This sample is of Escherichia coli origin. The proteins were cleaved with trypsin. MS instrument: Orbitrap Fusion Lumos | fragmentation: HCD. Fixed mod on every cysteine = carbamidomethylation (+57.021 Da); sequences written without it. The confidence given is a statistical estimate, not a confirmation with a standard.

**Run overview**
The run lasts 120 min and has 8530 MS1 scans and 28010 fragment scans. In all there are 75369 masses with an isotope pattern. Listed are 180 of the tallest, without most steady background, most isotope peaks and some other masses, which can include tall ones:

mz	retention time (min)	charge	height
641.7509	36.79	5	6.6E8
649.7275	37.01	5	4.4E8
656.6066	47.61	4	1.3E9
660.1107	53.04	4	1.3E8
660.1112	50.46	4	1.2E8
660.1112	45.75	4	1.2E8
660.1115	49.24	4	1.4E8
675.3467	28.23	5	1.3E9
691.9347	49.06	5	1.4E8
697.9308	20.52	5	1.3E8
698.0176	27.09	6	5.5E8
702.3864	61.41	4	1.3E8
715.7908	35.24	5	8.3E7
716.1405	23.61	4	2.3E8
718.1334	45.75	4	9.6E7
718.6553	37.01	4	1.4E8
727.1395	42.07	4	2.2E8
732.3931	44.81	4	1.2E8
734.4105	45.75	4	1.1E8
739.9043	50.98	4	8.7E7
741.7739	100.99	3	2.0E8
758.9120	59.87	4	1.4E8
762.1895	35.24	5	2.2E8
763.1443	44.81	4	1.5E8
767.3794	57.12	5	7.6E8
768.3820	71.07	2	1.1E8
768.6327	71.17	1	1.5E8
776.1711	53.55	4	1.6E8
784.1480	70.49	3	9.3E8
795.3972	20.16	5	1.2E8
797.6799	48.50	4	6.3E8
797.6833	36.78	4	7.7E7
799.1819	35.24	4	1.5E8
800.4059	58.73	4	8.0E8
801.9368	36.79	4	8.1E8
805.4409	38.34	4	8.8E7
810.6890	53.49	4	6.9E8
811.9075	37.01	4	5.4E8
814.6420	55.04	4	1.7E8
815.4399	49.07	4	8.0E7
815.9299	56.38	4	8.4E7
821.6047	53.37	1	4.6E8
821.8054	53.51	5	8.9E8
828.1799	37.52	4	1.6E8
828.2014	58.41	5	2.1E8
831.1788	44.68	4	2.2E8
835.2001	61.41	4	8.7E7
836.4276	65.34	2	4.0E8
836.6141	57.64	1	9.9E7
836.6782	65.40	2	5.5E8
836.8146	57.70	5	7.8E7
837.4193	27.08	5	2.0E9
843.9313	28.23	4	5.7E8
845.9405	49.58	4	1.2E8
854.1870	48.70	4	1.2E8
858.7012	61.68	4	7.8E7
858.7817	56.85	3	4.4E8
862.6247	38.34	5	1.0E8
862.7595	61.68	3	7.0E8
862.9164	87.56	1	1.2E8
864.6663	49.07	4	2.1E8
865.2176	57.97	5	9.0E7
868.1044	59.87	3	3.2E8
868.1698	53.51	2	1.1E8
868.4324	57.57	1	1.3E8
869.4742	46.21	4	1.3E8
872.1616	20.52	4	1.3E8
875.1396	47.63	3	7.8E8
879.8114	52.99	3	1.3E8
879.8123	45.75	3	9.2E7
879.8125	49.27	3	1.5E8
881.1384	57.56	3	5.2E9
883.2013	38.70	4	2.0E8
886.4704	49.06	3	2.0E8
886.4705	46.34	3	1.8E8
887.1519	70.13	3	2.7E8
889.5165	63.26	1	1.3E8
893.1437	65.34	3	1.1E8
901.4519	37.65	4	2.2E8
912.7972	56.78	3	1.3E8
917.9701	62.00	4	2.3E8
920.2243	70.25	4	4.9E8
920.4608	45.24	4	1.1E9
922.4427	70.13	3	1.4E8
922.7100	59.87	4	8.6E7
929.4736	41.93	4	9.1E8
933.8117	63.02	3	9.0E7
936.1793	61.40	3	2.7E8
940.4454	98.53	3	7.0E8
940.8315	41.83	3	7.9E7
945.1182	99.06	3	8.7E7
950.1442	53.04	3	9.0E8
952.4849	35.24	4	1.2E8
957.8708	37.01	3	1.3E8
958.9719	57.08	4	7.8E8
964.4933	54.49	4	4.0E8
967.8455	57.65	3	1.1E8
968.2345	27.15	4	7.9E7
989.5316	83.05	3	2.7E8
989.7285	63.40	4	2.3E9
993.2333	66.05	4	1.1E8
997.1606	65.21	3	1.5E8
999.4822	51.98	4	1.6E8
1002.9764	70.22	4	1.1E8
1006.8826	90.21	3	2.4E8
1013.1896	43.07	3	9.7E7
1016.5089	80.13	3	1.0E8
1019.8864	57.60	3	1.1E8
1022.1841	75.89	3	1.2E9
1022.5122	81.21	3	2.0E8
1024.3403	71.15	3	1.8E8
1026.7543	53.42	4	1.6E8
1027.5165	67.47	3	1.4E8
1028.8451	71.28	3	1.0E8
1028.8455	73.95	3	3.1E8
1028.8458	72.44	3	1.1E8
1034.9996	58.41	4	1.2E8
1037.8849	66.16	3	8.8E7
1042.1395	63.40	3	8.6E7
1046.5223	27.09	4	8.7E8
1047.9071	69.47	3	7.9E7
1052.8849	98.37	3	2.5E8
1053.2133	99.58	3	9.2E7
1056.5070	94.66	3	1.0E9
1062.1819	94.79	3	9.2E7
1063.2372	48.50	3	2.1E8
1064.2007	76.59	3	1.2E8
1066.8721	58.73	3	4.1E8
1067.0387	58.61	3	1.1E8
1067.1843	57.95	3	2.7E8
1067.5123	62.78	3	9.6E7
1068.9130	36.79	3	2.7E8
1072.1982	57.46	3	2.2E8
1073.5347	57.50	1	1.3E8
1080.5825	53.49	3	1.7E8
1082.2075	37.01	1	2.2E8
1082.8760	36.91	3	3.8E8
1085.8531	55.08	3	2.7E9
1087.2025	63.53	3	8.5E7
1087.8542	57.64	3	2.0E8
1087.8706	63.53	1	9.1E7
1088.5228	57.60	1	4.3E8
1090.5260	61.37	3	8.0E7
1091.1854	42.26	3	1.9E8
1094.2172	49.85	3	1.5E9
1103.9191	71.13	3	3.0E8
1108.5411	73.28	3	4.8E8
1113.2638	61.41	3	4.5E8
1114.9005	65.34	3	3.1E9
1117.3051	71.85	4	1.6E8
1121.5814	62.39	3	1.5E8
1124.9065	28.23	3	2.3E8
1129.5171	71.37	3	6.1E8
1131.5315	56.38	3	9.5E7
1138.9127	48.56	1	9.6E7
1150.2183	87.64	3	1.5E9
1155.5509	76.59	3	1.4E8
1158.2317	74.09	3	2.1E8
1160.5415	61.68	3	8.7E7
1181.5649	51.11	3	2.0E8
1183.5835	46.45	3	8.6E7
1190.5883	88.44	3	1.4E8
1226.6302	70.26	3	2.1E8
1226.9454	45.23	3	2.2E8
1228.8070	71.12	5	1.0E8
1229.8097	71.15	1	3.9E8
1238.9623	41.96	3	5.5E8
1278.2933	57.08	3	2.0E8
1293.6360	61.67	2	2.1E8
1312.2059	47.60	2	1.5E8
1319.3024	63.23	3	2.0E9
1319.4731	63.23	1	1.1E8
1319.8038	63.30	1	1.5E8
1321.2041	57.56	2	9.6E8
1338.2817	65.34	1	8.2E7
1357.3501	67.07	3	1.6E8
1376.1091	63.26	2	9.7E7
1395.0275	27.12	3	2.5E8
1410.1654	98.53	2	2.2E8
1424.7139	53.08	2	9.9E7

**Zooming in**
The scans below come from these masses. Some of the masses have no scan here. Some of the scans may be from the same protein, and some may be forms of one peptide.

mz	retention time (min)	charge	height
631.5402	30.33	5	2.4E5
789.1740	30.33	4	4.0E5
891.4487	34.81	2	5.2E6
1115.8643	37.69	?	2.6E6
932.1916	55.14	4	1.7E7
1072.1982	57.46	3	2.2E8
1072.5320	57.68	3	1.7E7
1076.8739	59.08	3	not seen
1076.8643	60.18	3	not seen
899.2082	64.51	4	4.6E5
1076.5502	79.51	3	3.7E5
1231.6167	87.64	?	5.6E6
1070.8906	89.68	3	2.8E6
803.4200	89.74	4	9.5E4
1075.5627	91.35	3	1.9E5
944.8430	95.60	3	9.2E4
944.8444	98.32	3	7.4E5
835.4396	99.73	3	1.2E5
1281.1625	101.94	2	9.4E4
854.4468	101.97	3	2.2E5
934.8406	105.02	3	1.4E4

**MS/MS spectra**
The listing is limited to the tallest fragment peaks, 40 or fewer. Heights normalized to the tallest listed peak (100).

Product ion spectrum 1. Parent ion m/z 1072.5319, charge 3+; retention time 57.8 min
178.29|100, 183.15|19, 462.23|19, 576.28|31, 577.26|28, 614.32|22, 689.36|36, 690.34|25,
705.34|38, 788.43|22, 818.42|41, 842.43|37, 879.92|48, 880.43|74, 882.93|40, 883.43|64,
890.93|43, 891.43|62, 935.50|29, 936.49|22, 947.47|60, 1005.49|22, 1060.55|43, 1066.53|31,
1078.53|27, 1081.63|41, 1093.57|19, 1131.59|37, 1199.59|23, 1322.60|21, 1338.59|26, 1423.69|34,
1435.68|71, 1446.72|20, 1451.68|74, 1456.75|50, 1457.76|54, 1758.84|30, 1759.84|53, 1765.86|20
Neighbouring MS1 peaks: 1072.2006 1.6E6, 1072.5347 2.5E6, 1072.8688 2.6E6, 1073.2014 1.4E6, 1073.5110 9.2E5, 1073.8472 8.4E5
Peptide: KLGVDIDNLLCSQPDTGEQALEICDALAR with an M+1 precursor
Confidence in the match: 75%
Runners-up: KLGVDIDNLLCSQPDTGEQ[+0.9840]ALEICDALAR - 5%
Assignments, assuming the first: 705.34 [y6]; 818.42 [y7 +I]; 947.47 [y8 +E]; 1060.55 [y9 +L]; 1131.59 [y10 +A]; 1758.84 [y16]; 879.92 [y16^2+]; 1081.63 [b10]; 1456.75 [b13 +CSQ]; 1066.53 [prec-NH3^3+]; 880.43 [y16^2+ M+1]; 1457.76 [b13 M+1]; 1759.84 [y16 M+1]

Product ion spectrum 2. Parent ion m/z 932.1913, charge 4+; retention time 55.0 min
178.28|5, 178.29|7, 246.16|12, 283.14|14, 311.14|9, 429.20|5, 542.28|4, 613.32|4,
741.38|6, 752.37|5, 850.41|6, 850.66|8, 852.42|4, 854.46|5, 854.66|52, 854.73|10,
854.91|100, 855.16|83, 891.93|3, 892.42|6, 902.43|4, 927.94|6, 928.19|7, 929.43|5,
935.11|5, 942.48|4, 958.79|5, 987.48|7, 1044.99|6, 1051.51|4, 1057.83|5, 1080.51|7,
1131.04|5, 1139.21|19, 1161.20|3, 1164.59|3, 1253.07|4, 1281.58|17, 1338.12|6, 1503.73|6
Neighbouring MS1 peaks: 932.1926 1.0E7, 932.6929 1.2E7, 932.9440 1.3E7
Peptide: YFPTTELAQIGDETADGIYHPTEFSPLSHFDAR
Confidence in the match: 90%
Runners-up: none found
Assignments: 246.16 [y2 +AR]; 942.48 [y8]; 1503.73 [y13]; 752.37 [y13^2+]; 902.43 [y15^2+ +YH]; 987.48 [y17^2+ +GI]; 1044.99 [y18^2+ +D]; 1080.51 [y19^2+ +A]; 1131.04 [y20^2+ +T]; 1253.07 [y22^2+ +DE]; 1281.58 [y23^2+ +G]; 854.73 [y23^3+]; 1338.12 [y24^2+ +I]; 892.42 [y24^3+]; 935.11 [y25^3+ +Q]; 958.79 [y26^3+ +A]; 1139.21 [y31^3+]; 854.66 [y31^4+]; 311.14 [b2 +YF]; 852.42 [b7]; 1051.51 [b9 +AQ]; 1164.59 [b10 +I]; 283.14 [a2]; 927.94 [prec-NH3^4+]; 429.20 [int(PTTE)]; 542.28 [int(PTTEL)]; 613.32 [int(PTTELA)]; 854.91 [y31^4+ M+1]; 855.16 [y31^4+ M+2]; 928.19 [prec-NH3^4+ M+1]

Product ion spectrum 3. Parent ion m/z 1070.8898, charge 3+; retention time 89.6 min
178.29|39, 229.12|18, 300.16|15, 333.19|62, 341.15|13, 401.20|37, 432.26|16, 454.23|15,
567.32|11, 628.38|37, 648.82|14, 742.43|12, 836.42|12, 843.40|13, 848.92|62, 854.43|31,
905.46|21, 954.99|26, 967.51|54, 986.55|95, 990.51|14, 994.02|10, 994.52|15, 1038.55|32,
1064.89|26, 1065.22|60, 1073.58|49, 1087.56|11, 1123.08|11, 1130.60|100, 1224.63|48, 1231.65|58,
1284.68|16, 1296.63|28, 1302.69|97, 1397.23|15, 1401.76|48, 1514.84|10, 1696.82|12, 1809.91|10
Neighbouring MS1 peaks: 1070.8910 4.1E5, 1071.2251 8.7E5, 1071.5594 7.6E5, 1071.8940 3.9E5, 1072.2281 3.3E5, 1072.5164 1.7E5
Peptide: VEATPQDIIAWTEGNALVATGSPFNPVVWK
Confidence in the match: 99%
Runners-up: none found
Assignments: 333.19 [y2 +WK]; 432.26 [y3 +V]; 628.38 [y5 +PV]; 742.43 [y6 +N]; 986.55 [y8 +PF]; 1073.58 [y9 +S]; 1130.60 [y10 +G]; 1231.65 [y11 +T]; 1302.69 [y12 +A]; 1401.76 [y13 +V]; 1514.84 [y14 +L]; 994.02 [y19^2+]; 229.12 [b2 +VE]; 300.16 [b3 +A]; 401.20 [b4 +T]; 854.43 [b8]; 967.51 [b9 +I]; 1038.55 [b10 +A]; 1224.63 [b11 +W]; 1696.82 [b16]; 1809.91 [b17 +L]; 1284.68 [y12-H2O]; 1397.23 [y26-NH3^2+]; 836.42 [b8-H2O]; 1064.89 [prec-H2O^3+]; 1065.22 [prec-NH3^3+]; 341.15 [int(PQD)]; 454.23 [int(PQDI)]; 567.32 [int(PQDII)]; 994.52 [y19^2+ M+1]

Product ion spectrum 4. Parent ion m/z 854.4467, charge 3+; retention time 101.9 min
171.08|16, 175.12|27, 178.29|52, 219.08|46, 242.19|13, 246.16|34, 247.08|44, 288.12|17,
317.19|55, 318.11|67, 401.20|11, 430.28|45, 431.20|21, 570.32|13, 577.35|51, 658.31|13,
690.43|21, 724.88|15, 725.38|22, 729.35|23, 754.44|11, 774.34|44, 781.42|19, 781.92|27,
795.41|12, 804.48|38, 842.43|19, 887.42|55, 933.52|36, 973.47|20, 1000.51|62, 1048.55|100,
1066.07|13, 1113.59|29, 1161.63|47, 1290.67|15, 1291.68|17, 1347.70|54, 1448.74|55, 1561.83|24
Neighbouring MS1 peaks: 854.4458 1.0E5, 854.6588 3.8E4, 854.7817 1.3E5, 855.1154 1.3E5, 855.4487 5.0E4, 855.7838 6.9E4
Peptide: DMALEDVLIITGELDENLFLAAR
Confidence in the match: 99%
Runners-up: none found
Assignments: 175.12 [y1 +R]; 246.16 [y2 +A]; 317.19 [y3 +A]; 430.28 [y4 +L]; 577.35 [y5 +F]; 690.43 [y6 +L]; 804.48 [y7 +N]; 933.52 [y8 +E]; 1048.55 [y9 +D]; 1161.63 [y10 +L]; 1290.67 [y11 +E]; 1347.70 [y12 +G]; 1448.74 [y13 +T]; 724.88 [y13^2+]; 1561.83 [y14 +I]; 781.42 [y14^2+]; 1066.07 [y19^2+]; 247.08 [b2 +DM]; 318.11 [b3 +A]; 431.20 [b4 +L]; 774.34 [b7 +EDV]; 887.42 [b8 +L]; 1000.51 [b9 +I]; 1113.59 [b10 +I]; 219.08 [a2]; 288.12 [int(TGE)]; 401.20 [int(ITGE)]; 725.38 [y13^2+ M+1]; 781.92 [y14^2+ M+1]; 1291.68 [y11 M+1]

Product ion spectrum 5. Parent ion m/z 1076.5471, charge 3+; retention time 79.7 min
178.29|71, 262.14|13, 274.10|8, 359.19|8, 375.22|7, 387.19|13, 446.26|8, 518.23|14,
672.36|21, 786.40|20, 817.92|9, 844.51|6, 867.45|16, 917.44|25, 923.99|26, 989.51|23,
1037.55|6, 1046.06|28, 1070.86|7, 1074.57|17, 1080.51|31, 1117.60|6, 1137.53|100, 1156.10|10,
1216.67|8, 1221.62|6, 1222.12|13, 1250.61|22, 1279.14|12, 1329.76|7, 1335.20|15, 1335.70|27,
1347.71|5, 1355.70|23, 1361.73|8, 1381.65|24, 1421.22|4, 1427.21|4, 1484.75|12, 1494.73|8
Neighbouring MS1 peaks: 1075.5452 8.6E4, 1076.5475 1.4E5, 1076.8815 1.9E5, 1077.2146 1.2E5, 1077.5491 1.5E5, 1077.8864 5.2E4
Peptide: TDGLMPVIVQHAVSGEVLMLGYMNPEALDK
Confidence in the match: 99%
Runners-up: none found
Assignments: 262.14 [y2 +DK]; 375.22 [y3 +L]; 446.26 [y4 +A]; 672.36 [y6 +PE]; 786.40 [y7 +N]; 917.44 [y8 +M]; 1080.51 [y9 +Y]; 1137.53 [y10 +G]; 1250.61 [y11 +L]; 1381.65 [y12 +M]; 1494.73 [y13 +L]; 1355.70 [y25^2+]; 1421.22 [y26^2+ +M]; 274.10 [b3 +TDG]; 387.19 [b4 +L]; 518.23 [b5 +M]; 1361.73 [b13]; 817.92 [b16^2+ +SGE]; 867.45 [b17^2+ +V]; 923.99 [b18^2+ +L]; 989.51 [b19^2+ +M]; 1046.06 [b20^2+ +L]; 1074.57 [b21^2+ +G]; 1156.10 [b22^2+ +Y]; 1221.62 [b23^2+ +M]; 1427.21 [b27^2+]; 359.19 [a4]; 1070.86 [prec-NH3^3+]; 1222.12 [b23^2+ M+1]

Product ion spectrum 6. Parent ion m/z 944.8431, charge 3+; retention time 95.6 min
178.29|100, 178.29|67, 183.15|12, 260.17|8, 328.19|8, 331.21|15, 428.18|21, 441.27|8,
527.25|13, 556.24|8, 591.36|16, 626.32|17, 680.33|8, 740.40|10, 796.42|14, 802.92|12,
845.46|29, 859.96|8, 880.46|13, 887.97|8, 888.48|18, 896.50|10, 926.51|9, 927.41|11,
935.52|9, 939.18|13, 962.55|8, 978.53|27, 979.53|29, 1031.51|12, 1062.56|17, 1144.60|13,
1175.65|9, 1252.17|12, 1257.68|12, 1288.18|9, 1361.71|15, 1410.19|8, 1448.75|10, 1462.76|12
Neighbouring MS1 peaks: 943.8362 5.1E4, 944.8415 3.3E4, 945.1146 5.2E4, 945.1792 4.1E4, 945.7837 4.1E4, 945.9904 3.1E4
Peptide: LKDM[+15.9949]ALEDVLIITGELDENLFLAAR[+14.0157]
Confidence in the match: 40%
Runners-up: none found
Assignments: 260.17 [y2 +AR[+14.0157]]; 331.21 [y3 +A]; 591.36 [y5 +FL]; 1062.56 [y9]; 1175.65 [y10 +L]; 1361.71 [y12 +GE]; 1462.76 [y13 +T]; 1031.51 [b9]; 1144.60 [b10 +L]; 1257.68 [b11 +I]; 939.18 [prec-NH3^3+]; 328.19 [int(DVL)]; 441.27 [int(DVLI)]

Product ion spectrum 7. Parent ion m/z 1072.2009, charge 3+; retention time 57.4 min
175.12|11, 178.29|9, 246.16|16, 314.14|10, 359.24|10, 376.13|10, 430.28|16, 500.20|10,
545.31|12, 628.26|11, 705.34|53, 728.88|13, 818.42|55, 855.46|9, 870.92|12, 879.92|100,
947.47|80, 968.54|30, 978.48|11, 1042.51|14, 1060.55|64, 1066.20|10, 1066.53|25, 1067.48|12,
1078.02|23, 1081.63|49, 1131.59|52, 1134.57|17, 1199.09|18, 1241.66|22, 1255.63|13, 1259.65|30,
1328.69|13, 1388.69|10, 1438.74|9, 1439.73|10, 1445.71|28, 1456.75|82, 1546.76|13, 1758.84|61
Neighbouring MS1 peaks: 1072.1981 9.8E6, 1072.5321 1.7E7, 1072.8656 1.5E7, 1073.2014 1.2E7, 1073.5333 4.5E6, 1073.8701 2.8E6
Peptide: KLGVDIDNLLCSQPDTGEQALEICDALAR
Confidence in the match: 99%
Runners-up: none found
Assignments: 175.12 [y1 +R]; 246.16 [y2 +A]; 359.24 [y3 +L]; 430.28 [y4 +A]; 545.31 [y5 +D]; 705.34 [y6 +C]; 818.42 [y7 +I]; 947.47 [y8 +E]; 1060.55 [y9 +L]; 1131.59 [y10 +A]; 1259.65 [y11 +Q]; 1388.69 [y12 +E]; 1445.71 [y13 +G]; 1546.76 [y14 +T]; 1758.84 [y16 +PD]; 879.92 [y16^2+]; 1067.48 [y19^2+ +CSQ]; 855.46 [b8]; 968.54 [b9 +L]; 1081.63 [b10 +L]; 1241.66 [b11 +C]; 1328.69 [b12 +S]; 1456.75 [b13 +Q]; 728.88 [b13^2+]; 978.48 [b18^2+]; 1042.51 [b19^2+ +Q]; 1078.02 [b20^2+ +A]; 1134.57 [b21^2+ +L]; 1199.09 [b22^2+ +E]; 1255.63 [b23^2+ +I]; 870.92 [y16-H2O^2+]; 1438.74 [b13-H2O]; 1439.73 [b13-NH3]; 1066.20 [prec-H2O^3+]; 1066.53 [prec-NH3^3+]; 314.14 [int(PDT)]; 376.13 [int(CSQ)]; 500.20 [int(PDTGE)]; 628.26 [int(PDTGEQ)]

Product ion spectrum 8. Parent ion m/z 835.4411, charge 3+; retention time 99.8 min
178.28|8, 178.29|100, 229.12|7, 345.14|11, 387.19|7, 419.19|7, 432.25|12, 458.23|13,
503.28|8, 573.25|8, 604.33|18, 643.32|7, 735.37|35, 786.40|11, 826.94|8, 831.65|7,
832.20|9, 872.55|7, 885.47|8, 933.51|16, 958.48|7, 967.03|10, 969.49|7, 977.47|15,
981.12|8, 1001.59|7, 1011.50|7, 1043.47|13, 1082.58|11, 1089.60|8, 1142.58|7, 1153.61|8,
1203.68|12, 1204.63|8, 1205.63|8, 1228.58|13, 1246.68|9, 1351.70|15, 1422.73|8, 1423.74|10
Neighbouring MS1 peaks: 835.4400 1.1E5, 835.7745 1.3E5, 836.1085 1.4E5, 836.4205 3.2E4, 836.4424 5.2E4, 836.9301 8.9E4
Peptide: DATGIDPVSLIAFDK[+27.9949]VVMTADAVK
Confidence in the match: 90%
Runners-up: none found
Assignments: 432.25 [y4]; 503.28 [y5 +A]; 604.33 [y6 +T]; 735.37 [y7 +M]; 933.51 [y9 +VV]; 1089.60 [y10 +K[+27.9949]]; 1204.63 [y11 +D]; 1351.70 [y12 +F]; 1422.73 [y13 +A]; 345.14 [b4]; 458.23 [b5 +I]; 573.25 [b6 +D]; 969.49 [b10]; 1082.58 [b11 +I]; 1153.61 [b12 +A]; 786.40 [b15^2+ +FDK[+27.9949]]; 885.47 [b17^2+ +VV]; 826.94 [b16-H2O^2+]; 229.12 [int(ID)]; 387.19 [int(TGID)]; 419.19 [int(FDK[+27.9949])]; 1205.63 [y11 M+1]; 1423.74 [y13 M+1]

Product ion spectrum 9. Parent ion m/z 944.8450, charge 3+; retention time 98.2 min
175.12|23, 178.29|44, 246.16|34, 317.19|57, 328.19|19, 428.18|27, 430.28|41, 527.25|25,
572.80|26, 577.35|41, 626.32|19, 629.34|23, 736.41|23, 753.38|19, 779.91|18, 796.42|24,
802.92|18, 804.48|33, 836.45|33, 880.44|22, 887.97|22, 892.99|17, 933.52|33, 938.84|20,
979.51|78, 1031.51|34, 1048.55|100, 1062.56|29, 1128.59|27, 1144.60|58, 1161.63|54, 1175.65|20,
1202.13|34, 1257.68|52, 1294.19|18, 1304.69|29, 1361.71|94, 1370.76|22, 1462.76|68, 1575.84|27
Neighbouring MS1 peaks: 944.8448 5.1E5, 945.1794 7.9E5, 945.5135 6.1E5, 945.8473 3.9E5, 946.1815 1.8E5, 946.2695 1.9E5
Against scan 4, this peptide measures about 271.19 Da heavier. Shared peaks include that scan's y2, y3, y4, y5, y7, y8, y9 and y10.
Peptide: LKDM[+15.9949]ALEDVLIITGE[+14.0157]LDENLFLAAR
Confidence in the match: 90%
Runners-up: none found
Assignments: 175.12 [y1 +R]; 246.16 [y2 +A]; 317.19 [y3 +A]; 430.28 [y4 +L]; 577.35 [y5 +F]; 804.48 [y7 +NL]; 933.52 [y8 +E]; 1048.55 [y9 +D]; 1161.63 [y10 +L]; 1304.69 [y11 +E[+14.0157]]; 1361.71 [y12 +G]; 1462.76 [y13 +T]; 1575.84 [y14 +I]; 1031.51 [b9]; 1144.60 [b10 +L]; 572.80 [b10^2+]; 1257.68 [b11 +I]; 629.34 [b11^2+]; 1370.76 [b12 +I]; 736.41 [b13^2+ +T]; 836.45 [b15^2+ +GE[+14.0157]]; 892.99 [b16^2+ +L]; 1128.59 [b20^2+]; 1202.13 [b21^2+ +F]; 1294.19 [b23^2+ +LA]; 779.91 [y14-NH3^2+]; 938.84 [prec-H2O^3+]; 328.19 [int(DVL)]

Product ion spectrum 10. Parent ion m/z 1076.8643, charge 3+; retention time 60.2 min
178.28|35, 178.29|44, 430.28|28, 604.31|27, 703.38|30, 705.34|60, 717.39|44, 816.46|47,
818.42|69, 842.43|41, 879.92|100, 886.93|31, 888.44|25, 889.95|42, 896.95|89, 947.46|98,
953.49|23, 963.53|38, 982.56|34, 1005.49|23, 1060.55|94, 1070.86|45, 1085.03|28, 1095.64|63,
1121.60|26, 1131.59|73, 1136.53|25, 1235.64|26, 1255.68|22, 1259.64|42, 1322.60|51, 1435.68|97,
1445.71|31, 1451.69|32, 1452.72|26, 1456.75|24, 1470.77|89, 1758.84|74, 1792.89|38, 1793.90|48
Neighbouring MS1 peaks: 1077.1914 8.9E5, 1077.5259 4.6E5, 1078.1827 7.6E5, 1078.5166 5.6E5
Peptide: unknown

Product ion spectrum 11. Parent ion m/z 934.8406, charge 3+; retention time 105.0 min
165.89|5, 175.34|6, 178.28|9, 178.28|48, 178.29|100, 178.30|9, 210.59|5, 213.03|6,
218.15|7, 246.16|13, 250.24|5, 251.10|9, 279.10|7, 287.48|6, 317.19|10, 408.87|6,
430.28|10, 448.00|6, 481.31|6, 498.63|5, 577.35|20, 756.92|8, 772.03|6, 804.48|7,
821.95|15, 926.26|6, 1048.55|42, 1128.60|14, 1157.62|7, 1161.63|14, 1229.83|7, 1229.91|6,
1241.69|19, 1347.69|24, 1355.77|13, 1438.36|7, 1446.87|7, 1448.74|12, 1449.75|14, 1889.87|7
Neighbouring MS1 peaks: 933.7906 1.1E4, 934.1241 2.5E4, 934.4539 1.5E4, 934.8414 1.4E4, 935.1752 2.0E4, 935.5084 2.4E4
Relative to scan 4, this peptide measures about 241.18 Da heavier. The peaks in common include scan 4's y3, y4, y5, y7, y9, y10, y12 and y13. Moved by the same mass: that scan's b8 to 1128.60 (b10 here), b9 to 1241.69 (b11 here).
Peptide: LKDMALEDVLIITGELDENLFLAAR
Confidence in the match: 99%
Runners-up: none found
Assignments: 246.16 [y2 +AR]; 317.19 [y3 +A]; 430.28 [y4 +L]; 577.35 [y5 +F]; 804.48 [y7 +NL]; 1048.55 [y9 +DE]; 1161.63 [y10 +L]; 1347.69 [y12 +GE]; 1448.74 [y13 +T]; 1128.60 [b10]; 1241.69 [b11 +I]; 756.92 [b14^2+ +ITG]; 1449.75 [y13 M+1]

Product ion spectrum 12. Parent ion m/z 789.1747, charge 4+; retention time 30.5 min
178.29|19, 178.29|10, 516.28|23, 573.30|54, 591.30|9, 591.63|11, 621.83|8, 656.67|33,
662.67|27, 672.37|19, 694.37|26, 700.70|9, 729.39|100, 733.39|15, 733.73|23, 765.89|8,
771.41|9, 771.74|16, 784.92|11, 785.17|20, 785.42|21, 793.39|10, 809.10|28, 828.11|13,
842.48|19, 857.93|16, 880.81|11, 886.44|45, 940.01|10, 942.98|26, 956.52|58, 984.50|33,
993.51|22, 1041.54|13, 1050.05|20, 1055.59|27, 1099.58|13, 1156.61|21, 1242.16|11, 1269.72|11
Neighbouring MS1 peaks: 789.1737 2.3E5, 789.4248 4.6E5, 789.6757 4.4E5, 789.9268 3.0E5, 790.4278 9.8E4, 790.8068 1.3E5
Peptide: KHQMPAWHLITADGQGITLVNIGVGPSNAK
Confidence in the match: 90%
Runners-up: none found
Assignments: 516.28 [y5]; 573.30 [y6 +G]; 672.37 [y7 +V]; 729.39 [y8 +G]; 842.48 [y9 +I]; 956.52 [y10 +N]; 1055.59 [y11 +V]; 1269.72 [y13 +TL]; 621.83 [b10^2+]; 857.93 [b15^2+]; 886.44 [b16^2+ +G]; 591.30 [b16^3+]; 942.98 [b17^2+ +I]; 993.51 [b18^2+ +T]; 662.67 [b18^3+]; 1050.05 [b19^2+ +L]; 1099.58 [b20^2+ +V]; 733.39 [b20^3+]; 1156.61 [b21^2+ +N]; 771.41 [b21^3+]; 809.10 [b22^3+ +I]; 828.11 [b23^3+ +G]; 984.50 [b18-H2O^2+]; 1041.54 [b19-NH3^2+]; 784.92 [prec-NH3^4+]; 591.63 [b16^3+ M+1]; 733.73 [b20^3+ M+1]; 771.74 [b21^3+ M+1]; 785.17 [prec-NH3^4+ M+1]; 785.42 [prec-NH3^4+ M+2]

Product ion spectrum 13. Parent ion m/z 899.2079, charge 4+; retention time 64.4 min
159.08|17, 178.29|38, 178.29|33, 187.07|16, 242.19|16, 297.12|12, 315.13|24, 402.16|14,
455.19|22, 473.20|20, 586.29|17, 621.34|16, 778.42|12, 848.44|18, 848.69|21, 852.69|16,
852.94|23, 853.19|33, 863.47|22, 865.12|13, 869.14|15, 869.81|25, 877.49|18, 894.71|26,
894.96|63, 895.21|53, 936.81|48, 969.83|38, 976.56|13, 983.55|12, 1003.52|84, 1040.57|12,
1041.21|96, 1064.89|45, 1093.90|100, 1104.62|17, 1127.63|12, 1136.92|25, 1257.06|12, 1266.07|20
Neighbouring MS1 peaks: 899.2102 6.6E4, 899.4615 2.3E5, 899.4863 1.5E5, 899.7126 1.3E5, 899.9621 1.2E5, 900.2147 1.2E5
Peptide: DAQSALTVSETTFGRDFNEALVHQVVVAYAAGAR
Confidence in the match: 90%
Runners-up: none found
Assignments: 778.42 [y8]; 877.49 [y9 +V]; 976.56 [y10 +V]; 1104.62 [y11 +Q]; 621.34 [y12^2+ +H]; 936.81 [y26^3+]; 969.83 [y27^3+ +V]; 1003.52 [y28^3+ +T]; 1041.21 [y29^3+ +L]; 1064.89 [y30^3+ +A]; 1093.90 [y31^3+ +S]; 852.69 [y32^4+ +Q]; 187.07 [b2 +DA]; 315.13 [b3 +Q]; 402.16 [b4 +S]; 473.20 [b5 +A]; 586.29 [b6 +L]; 297.12 [b3-H2O]; 455.19 [b5-H2O]; 159.08 [a2]; 894.71 [prec-H2O^4+]; 894.96 [prec-NH3^4+]; 852.94 [y32^4+ M+1]; 853.19 [y32^4+ M+2]; 895.21 [prec-NH3^4+ M+1]

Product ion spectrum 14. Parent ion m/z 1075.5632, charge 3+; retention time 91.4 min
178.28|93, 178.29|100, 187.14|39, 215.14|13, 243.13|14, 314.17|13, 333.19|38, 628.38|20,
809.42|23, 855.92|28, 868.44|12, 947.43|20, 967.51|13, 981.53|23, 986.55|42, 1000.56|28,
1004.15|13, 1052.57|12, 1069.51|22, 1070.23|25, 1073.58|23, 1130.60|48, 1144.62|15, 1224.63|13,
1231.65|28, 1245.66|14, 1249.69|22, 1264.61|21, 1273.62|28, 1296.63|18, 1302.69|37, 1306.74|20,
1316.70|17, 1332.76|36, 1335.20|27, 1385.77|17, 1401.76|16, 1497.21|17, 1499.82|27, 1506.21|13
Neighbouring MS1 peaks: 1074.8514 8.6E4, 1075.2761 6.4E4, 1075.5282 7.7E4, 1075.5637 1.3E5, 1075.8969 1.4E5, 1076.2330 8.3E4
Peptide: VE[+14.0157]ATPQDIIAWTEGNALVATGSPFNPVVWK
Confidence in the match: 40%
Runners-up: none found
Assignments: 333.19 [y2 +WK]; 628.38 [y5 +PVV]; 986.55 [y8 +PFN]; 1073.58 [y9 +S]; 1130.60 [y10 +G]; 1231.65 [y11 +T]; 1302.69 [y12 +A]; 1401.76 [y13 +V]; 243.13 [b2 +VE[+14.0157]]; 314.17 [b3 +A]; 868.44 [b8]; 981.53 [b9 +I]; 1052.57 [b10 +A]; 215.14 [a2]

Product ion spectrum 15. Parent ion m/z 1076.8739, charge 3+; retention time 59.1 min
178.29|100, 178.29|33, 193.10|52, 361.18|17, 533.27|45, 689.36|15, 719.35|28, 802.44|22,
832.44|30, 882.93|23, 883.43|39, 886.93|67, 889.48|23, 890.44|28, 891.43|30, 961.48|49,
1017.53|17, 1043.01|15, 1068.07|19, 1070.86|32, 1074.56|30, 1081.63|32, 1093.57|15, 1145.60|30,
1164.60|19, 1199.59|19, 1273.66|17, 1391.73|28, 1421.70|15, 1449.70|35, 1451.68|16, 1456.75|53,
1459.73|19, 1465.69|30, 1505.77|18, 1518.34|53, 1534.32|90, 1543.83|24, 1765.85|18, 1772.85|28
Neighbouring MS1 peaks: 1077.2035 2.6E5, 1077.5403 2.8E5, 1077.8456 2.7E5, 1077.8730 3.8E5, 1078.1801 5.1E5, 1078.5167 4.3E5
Peptide: KLGVDIDNLLCSQPDTGEQALEICD[+14.0157]ALAR
Confidence in the match: 35%
Runners-up: none found
Assignments: 719.35 [y6]; 832.44 [y7 +I]; 961.48 [y8 +E]; 1074.56 [y9 +L]; 1145.60 [y10 +A]; 1273.66 [y11 +Q]; 1459.73 [y13 +GE]; 1772.85 [y16 +PDT]; 886.93 [y16^2+]; 1465.69 [y26^2+]; 1081.63 [b10]; 1456.75 [b13 +CSQ]; 1070.86 [prec-H2O^3+]

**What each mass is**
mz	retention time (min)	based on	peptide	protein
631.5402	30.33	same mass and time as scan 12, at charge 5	KHQMPAWHLITADGQGITLVNIGVGPSNAK	amn
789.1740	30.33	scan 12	KHQMPAWHLITADGQGITLVNIGVGPSNAK	amn
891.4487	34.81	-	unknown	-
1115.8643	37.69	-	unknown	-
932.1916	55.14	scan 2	YFPTTELAQIGDETADGIYHPTEFSPLSHFDAR	amn
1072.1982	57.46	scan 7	KLGVDIDNLLCSQPDTGEQALEICDALAR	recA
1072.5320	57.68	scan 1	KLGVDIDNLLCSQPDTGEQALEICDALAR with an M+1 precursor (modification uncertain)	recA
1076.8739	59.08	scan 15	KLGVDIDNLLCSQPDTGEQALEICD[+14.0157]ALAR (only a guess)	recA, if the peptide is right
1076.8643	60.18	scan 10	unknown	-
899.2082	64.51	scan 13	DAQSALTVSETTFGRDFNEALVHQVVVAYAAGAR	rplD
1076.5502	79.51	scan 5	TDGLMPVIVQHAVSGEVLMLGYMNPEALDK	hisI
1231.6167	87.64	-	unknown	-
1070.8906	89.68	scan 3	VEATPQDIIAWTEGNALVATGSPFNPVVWK	maeA
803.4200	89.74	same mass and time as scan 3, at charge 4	VEATPQDIIAWTEGNALVATGSPFNPVVWK	maeA
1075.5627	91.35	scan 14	VE[+14.0157]ATPQDIIAWTEGNALVATGSPFNPVVWK (only a guess)	maeA, if the peptide is right
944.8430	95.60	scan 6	LKDM[+15.9949]ALEDVLIITGELDENLFLAAR[+14.0157] (only a guess)	rplD, if the peptide is right
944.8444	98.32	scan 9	LKDM[+15.9949]ALEDVLIITGE[+14.0157]LDENLFLAAR	rplD
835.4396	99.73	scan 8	DATGIDPVSLIAFDK[+27.9949]VVMTADAVK	rplD
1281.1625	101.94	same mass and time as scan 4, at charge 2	DMALEDVLIITGELDENLFLAAR	rplD
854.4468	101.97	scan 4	DMALEDVLIITGELDENLFLAAR	rplD
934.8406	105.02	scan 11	LKDMALEDVLIITGELDENLFLAAR	rplD

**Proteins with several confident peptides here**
- Scans 2 and 12: 2 peptides of AMP nucleosidase (amn, P0AE13). These scans cover residues 145-177 and 257-286 of its 484 residues.
- Scans 4, 8, 9, 11 and 13: 4 peptides of Large ribosomal subunit protein uL4 (rplD, P60725). These scans cover residues 7-40, 138-162 and 171-194 of its 201 residues. Scan 6 may belong here too.